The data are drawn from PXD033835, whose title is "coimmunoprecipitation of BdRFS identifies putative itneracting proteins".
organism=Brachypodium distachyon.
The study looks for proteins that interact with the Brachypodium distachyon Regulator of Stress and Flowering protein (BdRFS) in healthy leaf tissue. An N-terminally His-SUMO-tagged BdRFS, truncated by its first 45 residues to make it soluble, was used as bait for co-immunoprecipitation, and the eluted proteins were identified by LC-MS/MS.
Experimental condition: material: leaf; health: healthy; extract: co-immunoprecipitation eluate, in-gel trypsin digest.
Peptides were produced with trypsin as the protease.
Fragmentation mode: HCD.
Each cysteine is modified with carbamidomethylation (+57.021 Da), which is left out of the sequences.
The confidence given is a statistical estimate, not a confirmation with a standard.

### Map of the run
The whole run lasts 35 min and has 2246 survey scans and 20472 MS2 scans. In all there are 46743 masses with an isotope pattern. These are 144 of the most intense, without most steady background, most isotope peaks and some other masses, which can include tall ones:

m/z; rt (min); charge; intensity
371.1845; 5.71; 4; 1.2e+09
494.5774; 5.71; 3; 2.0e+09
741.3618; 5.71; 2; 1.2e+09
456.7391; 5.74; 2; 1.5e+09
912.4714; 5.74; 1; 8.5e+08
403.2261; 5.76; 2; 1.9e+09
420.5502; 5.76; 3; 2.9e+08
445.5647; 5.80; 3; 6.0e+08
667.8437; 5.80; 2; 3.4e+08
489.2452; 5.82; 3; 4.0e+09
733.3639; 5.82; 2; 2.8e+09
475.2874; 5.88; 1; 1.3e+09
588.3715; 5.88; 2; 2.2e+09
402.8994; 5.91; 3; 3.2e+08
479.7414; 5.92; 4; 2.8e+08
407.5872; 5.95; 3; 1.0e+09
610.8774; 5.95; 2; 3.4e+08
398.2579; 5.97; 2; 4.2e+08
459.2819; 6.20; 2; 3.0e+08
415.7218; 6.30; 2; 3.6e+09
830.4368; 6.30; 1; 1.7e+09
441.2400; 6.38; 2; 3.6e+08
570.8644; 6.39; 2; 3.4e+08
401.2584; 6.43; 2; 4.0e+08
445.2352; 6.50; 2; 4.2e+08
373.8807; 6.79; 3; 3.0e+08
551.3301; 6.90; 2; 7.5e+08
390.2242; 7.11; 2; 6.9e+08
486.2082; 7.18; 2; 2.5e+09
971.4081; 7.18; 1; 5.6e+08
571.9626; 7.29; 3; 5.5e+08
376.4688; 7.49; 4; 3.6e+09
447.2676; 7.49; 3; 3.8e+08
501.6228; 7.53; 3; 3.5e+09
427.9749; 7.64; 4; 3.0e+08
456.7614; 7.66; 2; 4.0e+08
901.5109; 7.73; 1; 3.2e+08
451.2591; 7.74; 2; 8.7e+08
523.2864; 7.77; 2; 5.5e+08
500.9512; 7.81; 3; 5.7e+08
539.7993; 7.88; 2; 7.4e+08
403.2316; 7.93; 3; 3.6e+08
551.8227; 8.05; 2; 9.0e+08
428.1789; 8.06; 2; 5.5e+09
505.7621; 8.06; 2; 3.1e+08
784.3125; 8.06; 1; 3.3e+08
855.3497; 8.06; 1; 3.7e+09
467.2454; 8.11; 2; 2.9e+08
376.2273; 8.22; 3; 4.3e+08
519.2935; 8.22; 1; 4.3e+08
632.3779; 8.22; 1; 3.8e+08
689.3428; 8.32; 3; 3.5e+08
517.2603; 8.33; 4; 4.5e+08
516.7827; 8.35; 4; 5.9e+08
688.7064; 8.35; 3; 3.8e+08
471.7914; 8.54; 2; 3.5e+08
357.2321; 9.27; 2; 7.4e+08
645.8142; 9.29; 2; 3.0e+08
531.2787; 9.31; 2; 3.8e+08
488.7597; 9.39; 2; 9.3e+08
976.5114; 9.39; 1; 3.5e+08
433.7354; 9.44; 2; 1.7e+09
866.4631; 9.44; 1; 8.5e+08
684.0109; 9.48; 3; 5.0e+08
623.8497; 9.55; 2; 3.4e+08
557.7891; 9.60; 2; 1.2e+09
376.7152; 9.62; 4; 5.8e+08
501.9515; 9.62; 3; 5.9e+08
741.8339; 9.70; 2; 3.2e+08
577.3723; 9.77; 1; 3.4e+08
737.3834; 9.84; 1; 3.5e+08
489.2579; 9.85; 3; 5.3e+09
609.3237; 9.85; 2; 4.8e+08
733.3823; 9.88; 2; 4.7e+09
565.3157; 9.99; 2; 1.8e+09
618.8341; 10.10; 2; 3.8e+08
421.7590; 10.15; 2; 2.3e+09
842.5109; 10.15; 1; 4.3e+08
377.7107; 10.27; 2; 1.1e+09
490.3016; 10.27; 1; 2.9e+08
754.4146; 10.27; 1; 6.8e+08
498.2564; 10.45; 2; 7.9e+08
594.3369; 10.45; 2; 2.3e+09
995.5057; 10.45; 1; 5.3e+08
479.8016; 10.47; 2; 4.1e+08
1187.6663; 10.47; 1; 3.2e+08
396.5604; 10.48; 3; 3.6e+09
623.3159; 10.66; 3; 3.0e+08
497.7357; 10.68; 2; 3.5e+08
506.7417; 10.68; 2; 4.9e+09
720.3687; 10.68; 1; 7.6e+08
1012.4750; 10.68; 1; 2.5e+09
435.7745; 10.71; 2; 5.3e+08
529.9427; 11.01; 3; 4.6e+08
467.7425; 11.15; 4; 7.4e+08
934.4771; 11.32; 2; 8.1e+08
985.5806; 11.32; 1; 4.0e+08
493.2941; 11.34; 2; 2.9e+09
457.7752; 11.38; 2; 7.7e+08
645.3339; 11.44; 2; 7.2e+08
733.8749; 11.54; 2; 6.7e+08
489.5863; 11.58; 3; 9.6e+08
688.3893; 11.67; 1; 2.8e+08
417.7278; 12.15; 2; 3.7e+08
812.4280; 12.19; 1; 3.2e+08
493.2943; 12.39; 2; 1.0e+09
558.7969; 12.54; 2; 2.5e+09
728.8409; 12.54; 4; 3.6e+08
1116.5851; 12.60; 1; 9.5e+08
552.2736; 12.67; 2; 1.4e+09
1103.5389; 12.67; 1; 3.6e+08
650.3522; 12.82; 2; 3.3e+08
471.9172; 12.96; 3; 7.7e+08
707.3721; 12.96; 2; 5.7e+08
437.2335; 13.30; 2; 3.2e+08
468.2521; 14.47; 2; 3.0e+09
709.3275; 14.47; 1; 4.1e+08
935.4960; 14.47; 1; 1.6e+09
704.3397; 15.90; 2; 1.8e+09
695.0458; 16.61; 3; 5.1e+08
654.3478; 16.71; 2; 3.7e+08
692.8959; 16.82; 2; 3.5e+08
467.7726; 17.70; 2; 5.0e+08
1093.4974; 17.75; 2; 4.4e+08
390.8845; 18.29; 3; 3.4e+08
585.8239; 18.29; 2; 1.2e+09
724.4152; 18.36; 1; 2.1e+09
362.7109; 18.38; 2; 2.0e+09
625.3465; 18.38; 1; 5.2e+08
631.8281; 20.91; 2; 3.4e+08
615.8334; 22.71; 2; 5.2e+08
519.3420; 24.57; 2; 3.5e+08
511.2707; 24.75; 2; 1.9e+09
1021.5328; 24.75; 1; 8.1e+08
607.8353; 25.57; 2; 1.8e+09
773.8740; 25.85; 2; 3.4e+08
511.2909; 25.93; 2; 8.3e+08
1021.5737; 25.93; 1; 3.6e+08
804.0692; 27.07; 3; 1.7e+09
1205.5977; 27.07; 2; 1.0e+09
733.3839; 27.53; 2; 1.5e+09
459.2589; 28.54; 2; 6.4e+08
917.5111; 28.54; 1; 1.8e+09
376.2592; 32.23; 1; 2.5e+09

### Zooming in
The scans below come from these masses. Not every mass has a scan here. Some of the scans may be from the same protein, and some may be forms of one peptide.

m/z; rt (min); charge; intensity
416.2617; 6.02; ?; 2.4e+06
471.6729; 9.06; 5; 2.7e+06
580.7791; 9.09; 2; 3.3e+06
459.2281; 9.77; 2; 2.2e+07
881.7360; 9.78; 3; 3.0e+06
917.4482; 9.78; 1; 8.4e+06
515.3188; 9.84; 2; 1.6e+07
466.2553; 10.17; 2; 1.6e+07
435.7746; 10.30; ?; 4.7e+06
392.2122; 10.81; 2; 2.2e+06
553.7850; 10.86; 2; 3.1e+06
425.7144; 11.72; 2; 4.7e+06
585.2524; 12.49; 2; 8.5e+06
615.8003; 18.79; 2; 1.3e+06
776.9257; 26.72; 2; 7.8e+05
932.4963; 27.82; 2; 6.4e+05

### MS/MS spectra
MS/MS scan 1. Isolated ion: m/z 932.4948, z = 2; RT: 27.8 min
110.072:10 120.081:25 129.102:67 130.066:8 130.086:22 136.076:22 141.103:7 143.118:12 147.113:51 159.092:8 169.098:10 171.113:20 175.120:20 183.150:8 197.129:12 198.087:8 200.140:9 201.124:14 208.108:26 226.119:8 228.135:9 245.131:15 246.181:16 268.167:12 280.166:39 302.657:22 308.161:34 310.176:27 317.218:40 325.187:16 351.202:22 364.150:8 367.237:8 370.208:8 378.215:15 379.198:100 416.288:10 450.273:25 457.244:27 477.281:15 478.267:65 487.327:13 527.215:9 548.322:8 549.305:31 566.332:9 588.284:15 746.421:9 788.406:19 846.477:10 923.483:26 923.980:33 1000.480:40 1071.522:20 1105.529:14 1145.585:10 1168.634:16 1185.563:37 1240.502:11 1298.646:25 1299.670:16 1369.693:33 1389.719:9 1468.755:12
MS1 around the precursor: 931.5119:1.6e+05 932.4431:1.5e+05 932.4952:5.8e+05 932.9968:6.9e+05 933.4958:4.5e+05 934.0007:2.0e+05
Best match: QPVAVAINAPDSLMFYK (near certain)
Protein: Cysteine proteinase (LOC100824662, I1GSS7)
Fragment annotation:
110.072 10 ?
120.081 25 imm. F
129.102 67 y1-H2O
130.066 8 ?
130.086 22 y1-NH3
136.076 22 imm. Y
141.103 7 internal AP-CO
143.118 12 internal VA-CO
147.113 51 y1
159.092 8 ?
169.098 10 internal AP
171.113 20 internal VA
175.120 20 ?
183.150 8 ?
197.129 12 internal PV
198.087 8 ?
200.140 9 internal IN-CO
201.124 14 internal SL
208.108 26 b2-H2O
226.119 8 b2
228.135 9 internal IN
245.131 15 internal LM
246.181 16 ?
268.167 12 internal PVA
280.166 39 ?
302.657 22 ?
308.161 34 b3-NH3
310.176 27 y2
317.218 40 ?
325.187 16 b3
351.202 22 ?
364.150 8 ?
367.237 8 internal PVAV
370.208 8 internal AINA
378.215 15 b4-H2O
379.198 100 b4-NH3
416.288 10 ?
450.273 25 ?
457.244 27 y3
477.281 15 b5-H2O
478.267 65 b5-NH3
487.327 13 ?
527.215 9 ?
548.322 8 b6-H2O
549.305 31 b6-NH3
566.332 9 b6
588.284 15 y4
746.421 9 ?
788.406 19 y6
846.477 10 b9-H2O
923.483 26 prec-H2O++
923.980 33 prec-NH3++
1000.480 40 y8
1071.522 20 y9
1105.529 14 ?
1145.585 10 b12-H2O
1168.634 16 ?
1185.563 37 y10
1240.502 11 ?
1298.646 25 y11
1299.670 16 ?
1369.693 33 y12
1389.719 9 b14-H2O
1468.755 12 y13

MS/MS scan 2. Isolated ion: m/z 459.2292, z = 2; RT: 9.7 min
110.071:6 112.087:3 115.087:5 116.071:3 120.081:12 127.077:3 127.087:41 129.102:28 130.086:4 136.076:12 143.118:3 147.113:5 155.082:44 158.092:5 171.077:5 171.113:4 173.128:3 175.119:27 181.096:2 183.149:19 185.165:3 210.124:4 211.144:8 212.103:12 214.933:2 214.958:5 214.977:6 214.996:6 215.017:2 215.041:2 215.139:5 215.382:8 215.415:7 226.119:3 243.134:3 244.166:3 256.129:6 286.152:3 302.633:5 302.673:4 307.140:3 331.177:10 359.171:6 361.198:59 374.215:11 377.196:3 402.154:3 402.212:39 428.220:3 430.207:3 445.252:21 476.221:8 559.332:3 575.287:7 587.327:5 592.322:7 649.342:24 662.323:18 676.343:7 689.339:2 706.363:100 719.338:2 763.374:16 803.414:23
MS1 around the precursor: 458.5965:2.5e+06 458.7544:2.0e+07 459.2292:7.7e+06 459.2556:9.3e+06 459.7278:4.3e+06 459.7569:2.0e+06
Best match: GPTSVDWR (near certain)
Protein: Cysteine proteinase (LOC100824662, I1GSS7)
Fragment annotation:
110.071 6 ?
112.087 3 imm. R-NH3
115.087 5 ?
116.071 3 ?
120.081 12 ?
127.077 3 ?
127.087 41 a2
129.102 28 ?
130.086 4 ?
136.076 12 ?
143.118 3 ?
147.113 5 ?
155.082 44 b2
158.092 5 y1-NH3
171.077 5 ?
171.113 4 ?
173.128 3 ?
175.119 27 y1
181.096 2 ?
183.149 19 ?
185.165 3 ?
210.124 4 ?
211.144 8 ?
212.103 12 ?
214.933 2 ?
214.958 5 ?
214.977 6 ?
214.996 6 ?
215.017 2 ?
215.041 2 ?
215.139 5 ?
215.382 8 ?
215.415 7 ?
226.119 3 ?
243.134 3 ?
244.166 3 ?
256.129 6 b3
286.152 3 ?
302.633 5 ?
302.673 4 ?
307.140 3 ?
331.177 10 ?
359.171 6 ?
361.198 59 y2
374.215 11 ?
377.196 3 ?
402.154 3 ?
402.212 39 ?
428.220 3 ?
430.207 3 ?
445.252 21 ?
476.221 8 y3
559.332 3 ?
575.287 7 y4
587.327 5 ?
592.322 7 ?
649.342 24 ?
662.323 18 y5
676.343 7 ?
689.339 2 ?
706.363 100 ?
719.338 2 ?
763.374 16 y6
803.414 23 ?

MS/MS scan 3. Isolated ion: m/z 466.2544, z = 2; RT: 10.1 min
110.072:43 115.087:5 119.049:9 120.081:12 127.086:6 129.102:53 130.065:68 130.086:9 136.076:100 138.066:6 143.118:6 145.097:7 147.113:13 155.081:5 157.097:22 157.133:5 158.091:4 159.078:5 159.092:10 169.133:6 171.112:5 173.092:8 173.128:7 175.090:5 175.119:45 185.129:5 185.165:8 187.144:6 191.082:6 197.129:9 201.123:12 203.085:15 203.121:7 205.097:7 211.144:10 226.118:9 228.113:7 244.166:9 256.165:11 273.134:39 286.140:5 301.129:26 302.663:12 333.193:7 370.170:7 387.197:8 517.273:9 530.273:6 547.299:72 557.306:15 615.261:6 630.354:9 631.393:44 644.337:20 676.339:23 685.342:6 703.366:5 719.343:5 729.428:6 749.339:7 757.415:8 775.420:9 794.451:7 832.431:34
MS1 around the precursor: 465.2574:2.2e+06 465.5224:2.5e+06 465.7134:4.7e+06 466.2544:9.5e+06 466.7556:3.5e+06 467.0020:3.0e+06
Best match: VGVEPQFR (near certain)
Protein: acetylglutamate kinase (LOC100834272, I1J0C3)
Fragment annotation:
110.072 43 ?
115.087 5 ?
119.049 9 ?
120.081 12 imm. F
127.086 6 ?
129.102 53 a2
130.065 68 ?
130.086 9 ?
136.076 100 ?
138.066 6 ?
143.118 6 ?
145.097 7 ?
147.113 13 ?
155.081 5 ?
157.097 22 b2
157.133 5 ?
158.091 4 y1-NH3
159.078 5 ?
159.092 10 ?
169.133 6 ?
171.112 5 ?
173.092 8 ?
173.128 7 ?
175.090 5 ?
175.119 45 y1
185.129 5 ?
185.165 8 ?
187.144 6 ?
191.082 6 ?
197.129 9 ?
201.123 12 ?
203.085 15 ?
203.121 7 ?
205.097 7 ?
211.144 10 ?
226.118 9 ?
228.113 7 ?
244.166 9 ?
256.165 11 b3
273.134 39 ?
286.140 5 internal GVE
301.129 26 ?
302.663 12 ?
333.193 7 ?
370.170 7 ?
387.197 8 ?
517.273 9 ?
530.273 6 y4-NH3
547.299 72 y4
557.306 15 ?
615.261 6 ?
630.354 9 ?
631.393 44 ?
644.337 20 ?
676.339 23 y5
685.342 6 ?
703.366 5 ?
719.343 5 ?
729.428 6 ?
749.339 7 ?
757.415 8 ?
775.420 9 ?
794.451 7 ?
832.431 34 y7

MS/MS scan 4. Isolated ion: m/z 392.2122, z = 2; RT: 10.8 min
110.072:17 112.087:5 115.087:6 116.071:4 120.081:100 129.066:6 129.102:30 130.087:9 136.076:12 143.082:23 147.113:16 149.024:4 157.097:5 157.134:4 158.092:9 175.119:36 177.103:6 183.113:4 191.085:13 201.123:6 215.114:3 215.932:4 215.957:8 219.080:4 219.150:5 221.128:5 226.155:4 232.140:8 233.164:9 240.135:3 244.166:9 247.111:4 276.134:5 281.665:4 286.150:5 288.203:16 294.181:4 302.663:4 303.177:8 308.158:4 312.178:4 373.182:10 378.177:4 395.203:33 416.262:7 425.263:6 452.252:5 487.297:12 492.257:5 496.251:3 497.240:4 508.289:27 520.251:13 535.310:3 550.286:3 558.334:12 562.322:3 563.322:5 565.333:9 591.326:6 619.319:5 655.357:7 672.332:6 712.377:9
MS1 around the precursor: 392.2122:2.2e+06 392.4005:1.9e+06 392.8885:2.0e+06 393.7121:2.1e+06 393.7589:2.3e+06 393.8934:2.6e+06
Best match: AGFLYGR (near certain)
Protein: MPN domain-containing protein (LOC100843046, I1HFE5)
Fragment annotation:
110.072 17 ?
112.087 5 imm. R-NH3
115.087 6 ?
116.071 4 ?
120.081 100 imm. F
129.066 6 b2
129.102 30 ?
130.087 9 ?
136.076 12 imm. Y
143.082 23 ?
147.113 16 ?
149.024 4 ?
157.097 5 ?
157.134 4 ?
158.092 9 y1-NH3
175.119 36 y1
177.103 6 ?
183.113 4 ?
191.085 13 ?
201.123 6 ?
215.114 3 y2-NH3
215.932 4 ?
215.957 8 ?
219.080 4 ?
219.150 5 ?
221.128 5 ?
226.155 4 ?
232.140 8 y2
233.164 9 ?
240.135 3 ?
244.166 9 ?
247.111 4 ?
276.134 5 b3
281.665 4 ?
286.150 5 ?
288.203 16 ?
294.181 4 ?
302.663 4 ?
303.177 8 ?
308.158 4 ?
312.178 4 ?
373.182 10 ?
378.177 4 y3-NH3
395.203 33 y3
416.262 7 ?
425.263 6 ?
452.252 5 ?
487.297 12 ?
492.257 5 ?
496.251 3 ?
497.240 4 ?
508.289 27 y4
520.251 13 ?
535.310 3 ?
550.286 3 ?
558.334 12 ?
562.322 3 ?
563.322 5 ?
565.333 9 ?
591.326 6 ?
619.319 5 ?
655.357 7 y5
672.332 6 ?
712.377 9 y6
Likely also present: TRDFVAALQR (3+, m/z 392.89): 303.177 y2, 373.182 b3, 416.262 y3, 487.297 y4, 520.251 b4, 558.334 y5, 619.319 b5

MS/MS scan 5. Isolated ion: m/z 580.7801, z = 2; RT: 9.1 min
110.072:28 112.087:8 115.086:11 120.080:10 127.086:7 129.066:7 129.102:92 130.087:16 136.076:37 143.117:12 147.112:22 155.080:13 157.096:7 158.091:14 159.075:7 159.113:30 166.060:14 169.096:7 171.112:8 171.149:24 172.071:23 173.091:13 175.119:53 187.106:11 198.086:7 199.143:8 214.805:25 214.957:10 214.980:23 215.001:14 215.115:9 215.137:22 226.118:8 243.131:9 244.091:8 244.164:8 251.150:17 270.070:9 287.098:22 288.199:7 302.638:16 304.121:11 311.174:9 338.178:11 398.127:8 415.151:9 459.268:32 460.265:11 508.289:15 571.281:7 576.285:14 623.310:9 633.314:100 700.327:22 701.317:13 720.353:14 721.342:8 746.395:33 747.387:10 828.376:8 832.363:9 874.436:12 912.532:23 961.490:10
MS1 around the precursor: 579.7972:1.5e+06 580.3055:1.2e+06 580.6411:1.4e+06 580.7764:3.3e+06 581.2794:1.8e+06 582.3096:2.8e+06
Best match: NGDQLGGCALR (near certain)
Protein: DUF3598 domain-containing protein (LOC100833038, I1HA69)
Fragment annotation:
110.072 28 ?
112.087 8 imm. R-NH3
115.086 11 ?
120.080 10 ?
127.086 7 ?
129.066 7 ?
129.102 92 ?
130.087 16 ?
136.076 37 ?
143.117 12 ?
147.112 22 ?
155.080 13 ?
157.096 7 ?
158.091 14 y1-NH3
159.075 7 ?
159.113 30 ?
166.060 14 ?
169.096 7 ?
171.112 8 ?
171.149 24 ?
172.071 23 b2
173.091 13 ?
175.119 53 y1
187.106 11 ?
198.086 7 ?
199.143 8 ?
214.805 25 ?
214.957 10 ?
214.980 23 ?
215.001 14 ?
215.115 9 ?
215.137 22 ?
226.118 8 ?
243.131 9 ?
244.091 8 ?
244.164 8 ?
251.150 17 ?
270.070 9 b3-NH3
287.098 22 b3
288.199 7 y2
302.638 16 ?
304.121 11 ?
311.174 9 ?
338.178 11 ?
398.127 8 b4-NH3
415.151 9 b4
459.268 32 ?
460.265 11 ?
508.289 15 ?
571.281 7 ?
576.285 14 y5
623.310 9 ?
633.314 100 y6
700.327 22 ?
701.317 13 ?
720.353 14 ?
721.342 8 ?
746.395 33 y7
747.387 10 ?
828.376 8 ?
832.363 9 ?
874.436 12 ?
912.532 23 ?
961.490 10 ?

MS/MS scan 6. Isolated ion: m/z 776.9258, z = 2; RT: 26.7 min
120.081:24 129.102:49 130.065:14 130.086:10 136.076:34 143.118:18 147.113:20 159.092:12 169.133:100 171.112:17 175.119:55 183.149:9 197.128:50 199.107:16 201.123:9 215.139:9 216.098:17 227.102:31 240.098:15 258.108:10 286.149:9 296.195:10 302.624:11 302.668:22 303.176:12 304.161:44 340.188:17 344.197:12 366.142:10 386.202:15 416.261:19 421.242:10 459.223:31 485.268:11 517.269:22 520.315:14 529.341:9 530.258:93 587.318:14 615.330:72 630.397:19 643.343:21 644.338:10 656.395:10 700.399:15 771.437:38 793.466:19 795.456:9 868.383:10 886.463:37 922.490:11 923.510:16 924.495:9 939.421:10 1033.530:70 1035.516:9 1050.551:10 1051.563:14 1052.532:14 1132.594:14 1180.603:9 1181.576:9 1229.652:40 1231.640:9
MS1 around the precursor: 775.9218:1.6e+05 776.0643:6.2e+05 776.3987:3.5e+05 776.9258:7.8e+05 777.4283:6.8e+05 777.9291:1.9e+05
Best match: (pyro)-QIVPVFDKIPEER (near certain)
Protein: Apoptosis inhibitor 5 (LOC100823586, I1HZT3)
Fragment annotation:
120.081 24 imm. F
129.102 49 ?
130.065 14 ?
130.086 10 ?
136.076 34 ?
143.118 18 ?
147.113 20 ?
159.092 12 ?
169.133 100 ?
171.112 17 ?
175.119 55 y1
183.149 9 ?
197.128 50 a2
199.107 16 internal PE-CO
201.123 9 ?
215.139 9 ?
216.098 17 ?
227.102 31 internal PE
240.098 15 ?
258.108 10 ?
286.149 9 y2-H2O
296.195 10 a3
302.624 11 ?
302.668 22 ?
303.176 12 ?
304.161 44 y2
340.188 17 internal IPE
344.197 12 internal PVF
366.142 10 ?
386.202 15 ?
416.261 19 ?
421.242 10 b4
459.223 31 internal PVFD
485.268 11 ?
517.269 22 y8++
520.315 14 b5
529.341 9 ?
530.258 93 y4
587.318 14 internal PVFDK
615.330 72 y10++
630.397 19 ?
643.343 21 y5
644.338 10 ?
656.395 10 ?
700.399 15 internal PVFDKI
771.437 38 y6
793.466 19 ?
795.456 9 ?
868.383 10 ?
886.463 37 y7
922.490 11 ?
923.510 16 ?
924.495 9 ?
939.421 10 ?
1033.530 70 y8
1035.516 9 ?
1050.551 10 ?
1051.563 14 ?
1052.532 14 ?
1132.594 14 y9
1180.603 9 ?
1181.576 9 ?
1229.652 40 y10
1231.640 9 ?

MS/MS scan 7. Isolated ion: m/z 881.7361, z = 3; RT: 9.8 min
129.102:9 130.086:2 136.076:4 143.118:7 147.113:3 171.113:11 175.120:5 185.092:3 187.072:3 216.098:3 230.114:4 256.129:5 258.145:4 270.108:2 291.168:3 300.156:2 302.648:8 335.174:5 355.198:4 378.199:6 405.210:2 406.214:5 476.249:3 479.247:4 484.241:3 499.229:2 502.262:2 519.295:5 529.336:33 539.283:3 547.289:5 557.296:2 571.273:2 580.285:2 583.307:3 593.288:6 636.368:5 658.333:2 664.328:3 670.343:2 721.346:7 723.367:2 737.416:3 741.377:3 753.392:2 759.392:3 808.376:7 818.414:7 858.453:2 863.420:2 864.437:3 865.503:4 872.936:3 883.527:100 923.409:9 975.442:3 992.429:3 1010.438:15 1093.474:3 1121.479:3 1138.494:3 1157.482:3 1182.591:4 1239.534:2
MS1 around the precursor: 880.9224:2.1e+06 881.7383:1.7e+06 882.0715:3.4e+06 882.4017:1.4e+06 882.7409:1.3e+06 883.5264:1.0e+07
Best match: AVSPTTTTVATDDGSTQSDSGANTSGSK (near certain)
Protein: DUF3598 domain-containing protein (LOC100833038, I1HA69)
Fragment annotation:
129.102 9 y1-H2O
130.086 2 y1-NH3
136.076 4 ?
143.118 7 a2
147.113 3 y1
171.113 11 b2
175.120 5 ?
185.092 3 ?
187.072 3 ?
216.098 3 internal SGA
230.114 4 ?
256.129 5 ?
258.145 4 b3
270.108 2 ?
291.168 3 y3
300.156 2 internal PTT
302.648 8 ?
335.174 5 ?
355.198 4 b4
378.199 6 y4
405.210 2 ?
406.214 5 ?
476.249 3 ?
479.247 4 y5
484.241 3 ?
499.229 2 ?
502.262 2 ?
519.295 5 ?
529.336 33 ?
539.283 3 b6-H2O
547.289 5 ?
557.296 2 b6
571.273 2 ?
580.285 2 ?
583.307 3 ?
593.288 6 y6
636.368 5 ?
658.333 2 b7
664.328 3 y7
670.343 2 ?
721.346 7 y8
723.367 2 ?
737.416 3 ?
741.377 3 b8-H2O
753.392 2 ?
759.392 3 b8
808.376 7 y9
818.414 7 ?
858.453 2 b9
863.420 2 ?
864.437 3 ?
865.503 4 ?
872.936 3 ?
883.527 100 ?
923.409 9 y10
975.442 3 ?
992.429 3 y11-H2O
1010.438 15 y11
1093.474 3 ?
1121.479 3 y12-NH3
1138.494 3 y12
1157.482 3 ?
1182.591 4 ?
1239.534 2 y13

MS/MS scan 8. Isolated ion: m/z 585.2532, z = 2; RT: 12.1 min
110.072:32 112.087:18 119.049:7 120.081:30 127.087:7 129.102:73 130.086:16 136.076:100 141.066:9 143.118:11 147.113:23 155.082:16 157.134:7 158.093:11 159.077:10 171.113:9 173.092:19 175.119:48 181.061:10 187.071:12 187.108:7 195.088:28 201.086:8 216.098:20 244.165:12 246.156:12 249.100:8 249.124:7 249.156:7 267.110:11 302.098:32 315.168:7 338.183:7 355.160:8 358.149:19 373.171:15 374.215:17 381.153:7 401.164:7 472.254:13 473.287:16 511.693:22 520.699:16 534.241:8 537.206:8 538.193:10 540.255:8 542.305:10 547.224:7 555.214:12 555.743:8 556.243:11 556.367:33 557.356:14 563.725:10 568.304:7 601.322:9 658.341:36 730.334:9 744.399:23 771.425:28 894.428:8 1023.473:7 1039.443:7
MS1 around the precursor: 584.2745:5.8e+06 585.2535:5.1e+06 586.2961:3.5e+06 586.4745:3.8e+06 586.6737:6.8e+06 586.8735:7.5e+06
Best match: none found

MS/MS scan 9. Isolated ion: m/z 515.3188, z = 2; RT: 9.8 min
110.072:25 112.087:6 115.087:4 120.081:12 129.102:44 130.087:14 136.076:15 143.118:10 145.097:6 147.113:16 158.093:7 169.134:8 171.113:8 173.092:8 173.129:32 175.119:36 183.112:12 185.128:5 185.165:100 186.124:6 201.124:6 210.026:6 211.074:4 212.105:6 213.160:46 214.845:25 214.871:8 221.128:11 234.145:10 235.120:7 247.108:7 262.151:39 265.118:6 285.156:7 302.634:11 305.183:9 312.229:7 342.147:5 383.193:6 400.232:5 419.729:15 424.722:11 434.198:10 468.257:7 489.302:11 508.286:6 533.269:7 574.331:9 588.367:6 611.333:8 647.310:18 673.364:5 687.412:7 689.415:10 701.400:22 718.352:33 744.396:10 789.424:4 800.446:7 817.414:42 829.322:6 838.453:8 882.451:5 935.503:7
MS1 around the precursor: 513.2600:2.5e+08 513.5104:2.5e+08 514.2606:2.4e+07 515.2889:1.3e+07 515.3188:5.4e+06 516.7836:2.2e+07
Best match: IVQTVALASK (near certain)
Protein: DUF3598 domain-containing protein (LOC100833038, I1HA69)
Fragment annotation:
110.072 25 ?
112.087 6 ?
115.087 4 ?
120.081 12 ?
129.102 44 y1-H2O
130.087 14 y1-NH3
136.076 15 ?
143.118 10 ?
145.097 6 ?
147.113 16 y1
158.093 7 ?
169.134 8 ?
171.113 8 ?
173.092 8 ?
173.129 32 ?
175.119 36 ?
183.112 12 ?
185.128 5 ?
185.165 100 a2
186.124 6 ?
201.124 6 ?
210.026 6 ?
211.074 4 ?
212.105 6 ?
213.160 46 b2
214.845 25 ?
214.871 8 ?
221.128 11 ?
234.145 10 y2
235.120 7 ?
247.108 7 ?
262.151 39 ?
265.118 6 ?
285.156 7 ?
302.634 11 ?
305.183 9 y3
312.229 7 ?
342.147 5 ?
383.193 6 ?
400.232 5 y8-H2O++
419.729 15 ?
424.722 11 ?
434.198 10 ?
468.257 7 ?
489.302 11 y5
508.286 6 ?
533.269 7 ?
574.331 9 ?
588.367 6 y6
611.333 8 ?
647.310 18 ?
673.364 5 ?
687.412 7 ?
689.415 10 y7
701.400 22 ?
718.352 33 ?
744.396 10 ?
789.424 4 ?
800.446 7 y8-NH3
817.414 42 ?
829.322 6 ?
838.453 8 ?
882.451 5 ?
935.503 7 ?

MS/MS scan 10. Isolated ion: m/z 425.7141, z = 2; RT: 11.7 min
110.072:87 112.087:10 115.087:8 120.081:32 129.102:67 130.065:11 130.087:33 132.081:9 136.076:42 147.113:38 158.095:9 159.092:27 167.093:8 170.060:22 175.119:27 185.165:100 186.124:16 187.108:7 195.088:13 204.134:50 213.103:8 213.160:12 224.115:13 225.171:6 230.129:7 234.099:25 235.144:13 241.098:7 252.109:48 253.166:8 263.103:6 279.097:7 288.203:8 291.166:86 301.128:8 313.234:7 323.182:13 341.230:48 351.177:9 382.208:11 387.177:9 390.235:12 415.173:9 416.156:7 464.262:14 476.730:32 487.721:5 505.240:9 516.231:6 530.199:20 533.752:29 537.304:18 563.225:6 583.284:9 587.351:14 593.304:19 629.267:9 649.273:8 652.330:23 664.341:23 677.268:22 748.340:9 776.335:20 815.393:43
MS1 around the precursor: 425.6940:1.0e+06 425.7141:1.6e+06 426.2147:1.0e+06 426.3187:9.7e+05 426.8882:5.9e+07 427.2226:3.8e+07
Best match: WAEFAAR (very likely)
Protein: DUF3598 domain-containing protein (LOC100833038, I1HA69)
Fragment annotation:
110.072 87 ?
112.087 10 imm. R-NH3
115.087 8 ?
120.081 32 imm. F
129.102 67 ?
130.065 11 ?
130.087 33 ?
132.081 9 ?
136.076 42 ?
147.113 38 ?
158.095 9 y1-NH3
159.092 27 imm. W
167.093 8 ?
170.060 22 ?
175.119 27 y1
185.165 100 ?
186.124 16 ?
187.108 7 ?
195.088 13 ?
204.134 50 ?
213.103 8 ?
213.160 12 ?
224.115 13 ?
225.171 6 ?
230.129 7 a2
234.099 25 ?
235.144 13 ?
241.098 7 ?
252.109 48 ?
253.166 8 ?
263.103 6 ?
279.097 7 ?
288.203 8 ?
291.166 86 ?
301.128 8 ?
313.234 7 ?
323.182 13 ?
341.230 48 ?
351.177 9 ?
382.208 11 ?
387.177 9 ?
390.235 12 ?
415.173 9 ?
416.156 7 ?
464.262 14 y4
476.730 32 ?
487.721 5 ?
505.240 9 ?
516.231 6 b4-H2O
530.199 20 ?
533.752 29 ?
537.304 18 ?
563.225 6 ?
583.284 9 ?
587.351 14 ?
593.304 19 y5
629.267 9 ?
649.273 8 ?
652.330 23 ?
664.341 23 y6
677.268 22 ?
748.340 9 ?
776.335 20 ?
815.393 43 ?

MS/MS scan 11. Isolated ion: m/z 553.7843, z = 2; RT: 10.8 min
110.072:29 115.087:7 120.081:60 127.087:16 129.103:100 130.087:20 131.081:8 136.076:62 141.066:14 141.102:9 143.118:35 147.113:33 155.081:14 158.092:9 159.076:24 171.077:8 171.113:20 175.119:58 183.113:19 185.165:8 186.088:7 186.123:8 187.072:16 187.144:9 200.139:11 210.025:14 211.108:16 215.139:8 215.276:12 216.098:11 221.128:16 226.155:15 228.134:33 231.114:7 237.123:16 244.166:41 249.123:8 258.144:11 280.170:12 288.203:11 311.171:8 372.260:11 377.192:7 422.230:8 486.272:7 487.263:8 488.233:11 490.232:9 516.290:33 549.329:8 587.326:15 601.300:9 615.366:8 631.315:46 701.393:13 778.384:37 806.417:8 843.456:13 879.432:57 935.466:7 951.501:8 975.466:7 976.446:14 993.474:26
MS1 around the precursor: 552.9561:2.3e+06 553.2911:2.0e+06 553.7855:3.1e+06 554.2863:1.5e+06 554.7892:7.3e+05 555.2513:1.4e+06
Best match: INTFDNNLR (near certain)
Protein: Peptide deformylase (LOC100821406, I1HPS4)
Fragment annotation:
110.072 29 ?
115.087 7 ?
120.081 60 imm. F
127.087 16 ?
129.103 100 ?
130.087 20 ?
131.081 8 ?
136.076 62 ?
141.066 14 ?
141.102 9 ?
143.118 35 ?
147.113 33 ?
155.081 14 ?
158.092 9 y1-NH3
159.076 24 ?
171.077 8 ?
171.113 20 ?
175.119 58 y1
183.113 19 ?
185.165 8 ?
186.088 7 ?
186.123 8 ?
187.072 16 ?
187.144 9 ?
200.139 11 a2
210.025 14 ?
211.108 16 b2-NH3
215.139 8 ?
215.276 12 ?
216.098 11 ?
221.128 16 ?
226.155 15 ?
228.134 33 b2
231.114 7 ?
237.123 16 ?
244.166 41 ?
249.123 8 ?
258.144 11 ?
280.170 12 ?
288.203 11 y2
311.171 8 b3-H2O
372.260 11 ?
377.192 7 ?
422.230 8 ?
486.272 7 ?
487.263 8 ?
488.233 11 y8-H2O++
490.232 9 ?
516.290 33 y4
549.329 8 ?
587.326 15 ?
601.300 9 ?
615.366 8 ?
631.315 46 y5
701.393 13 ?
778.384 37 y6
806.417 8 ?
843.456 13 ?
879.432 57 y7
935.466 7 ?
951.501 8 ?
975.466 7 y8-H2O
976.446 14 y8-NH3
993.474 26 y8

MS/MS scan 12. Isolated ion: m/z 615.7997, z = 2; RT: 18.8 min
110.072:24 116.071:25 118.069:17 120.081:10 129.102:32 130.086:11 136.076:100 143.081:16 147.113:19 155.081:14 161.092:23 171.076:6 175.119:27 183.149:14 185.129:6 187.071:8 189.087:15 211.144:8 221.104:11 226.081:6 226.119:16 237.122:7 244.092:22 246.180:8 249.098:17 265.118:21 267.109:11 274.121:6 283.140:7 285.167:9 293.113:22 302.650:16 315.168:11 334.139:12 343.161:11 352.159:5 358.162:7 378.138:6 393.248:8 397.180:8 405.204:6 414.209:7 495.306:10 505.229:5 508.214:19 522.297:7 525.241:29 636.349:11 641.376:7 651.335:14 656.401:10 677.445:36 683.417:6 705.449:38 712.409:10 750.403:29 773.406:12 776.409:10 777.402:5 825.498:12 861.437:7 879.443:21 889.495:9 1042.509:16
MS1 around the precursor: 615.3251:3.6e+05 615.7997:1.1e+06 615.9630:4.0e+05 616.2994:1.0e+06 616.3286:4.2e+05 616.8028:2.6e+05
Best match: STYEVEEFVK (near certain)
Protein: Probable N-acetyl-gamma-glutamyl-phosphate reductase, chloroplastic (LOC100827960, I1GQA1)
Fragment annotation:
110.072 24 ?
116.071 25 ?
118.069 17 ?
120.081 10 imm. F
129.102 32 y1-H2O
130.086 11 y1-NH3
136.076 100 imm. Y
143.081 16 ?
147.113 19 y1
155.081 14 ?
161.092 23 a2
171.076 6 b2-H2O
175.119 27 ?
183.149 14 ?
185.129 6 ?
187.071 8 ?
189.087 15 b2
211.144 8 ?
221.104 11 ?
226.081 6 ?
226.119 16 ?
237.122 7 ?
244.092 22 ?
246.180 8 y2
249.098 17 ?
265.118 21 ?
267.109 11 ?
274.121 6 ?
283.140 7 ?
285.167 9 ?
293.113 22 ?
302.650 16 ?
315.168 11 ?
334.139 12 b3-H2O
343.161 11 ?
352.159 5 ?
358.162 7 internal EVE
378.138 6 ?
393.248 8 y3
397.180 8 ?
405.204 6 ?
414.209 7 ?
495.306 10 ?
505.229 5 internal VEEF
508.214 19 ?
522.297 7 y4
525.241 29 ?
636.349 11 ?
641.376 7 ?
651.335 14 y5
656.401 10 ?
677.445 36 ?
683.417 6 ?
705.449 38 ?
712.409 10 ?
750.403 29 y6
773.406 12 ?
776.409 10 ?
777.402 5 ?
825.498 12 ?
861.437 7 y7-H2O
879.443 21 y7
889.495 9 ?
1042.509 16 y8

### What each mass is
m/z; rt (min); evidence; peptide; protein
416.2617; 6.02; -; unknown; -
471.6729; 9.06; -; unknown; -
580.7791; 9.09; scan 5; NGDQLGGCALR; DUF3598 domain-containing protein (I1HA69)
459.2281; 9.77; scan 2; GPTSVDWR; Cysteine proteinase (I1GSS7)
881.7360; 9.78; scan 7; AVSPTTTTVATDDGSTQSDSGANTSGSK; DUF3598 domain-containing protein (I1HA69)
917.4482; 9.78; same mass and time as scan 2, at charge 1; GPTSVDWR; Cysteine proteinase (I1GSS7)
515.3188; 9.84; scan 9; IVQTVALASK; DUF3598 domain-containing protein (I1HA69)
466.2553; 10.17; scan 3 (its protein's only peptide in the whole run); VGVEPQFR; acetylglutamate kinase (I1J0C3) (rests on one peptide)
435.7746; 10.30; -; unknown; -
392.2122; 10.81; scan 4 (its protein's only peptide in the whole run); AGFLYGR; MPN domain-containing protein (I1HFE5) (rests on one peptide)
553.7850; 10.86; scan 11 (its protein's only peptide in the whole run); INTFDNNLR; Peptide deformylase (I1HPS4) (rests on one peptide)
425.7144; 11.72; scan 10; WAEFAAR; DUF3598 domain-containing protein (I1HA69)
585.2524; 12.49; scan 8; unknown; -
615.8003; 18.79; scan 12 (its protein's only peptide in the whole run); STYEVEEFVK; Probable N-acetyl-gamma-glutamyl-phosphate reductase, chloroplastic (I1GQA1) (rests on one peptide)
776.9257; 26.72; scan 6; (pyro)-QIVPVFDKIPEER; Apoptosis inhibitor 5 (I1HZT3)
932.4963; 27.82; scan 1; QPVAVAINAPDSLMFYK; Cysteine proteinase (I1GSS7)

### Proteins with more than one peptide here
- Scans 1 and 2: 2 peptides of Cysteine proteinase (LOC100824662, I1GSS7). These scans cover residues 143-150 and 271-287 of its 358 residues.
- Scans 5, 7, 9 and 10: 4 peptides of DUF3598 domain-containing protein (LOC100833038, I1HA69). These scans cover residues 57-91, 225-234 and 256-266 of its 383 residues.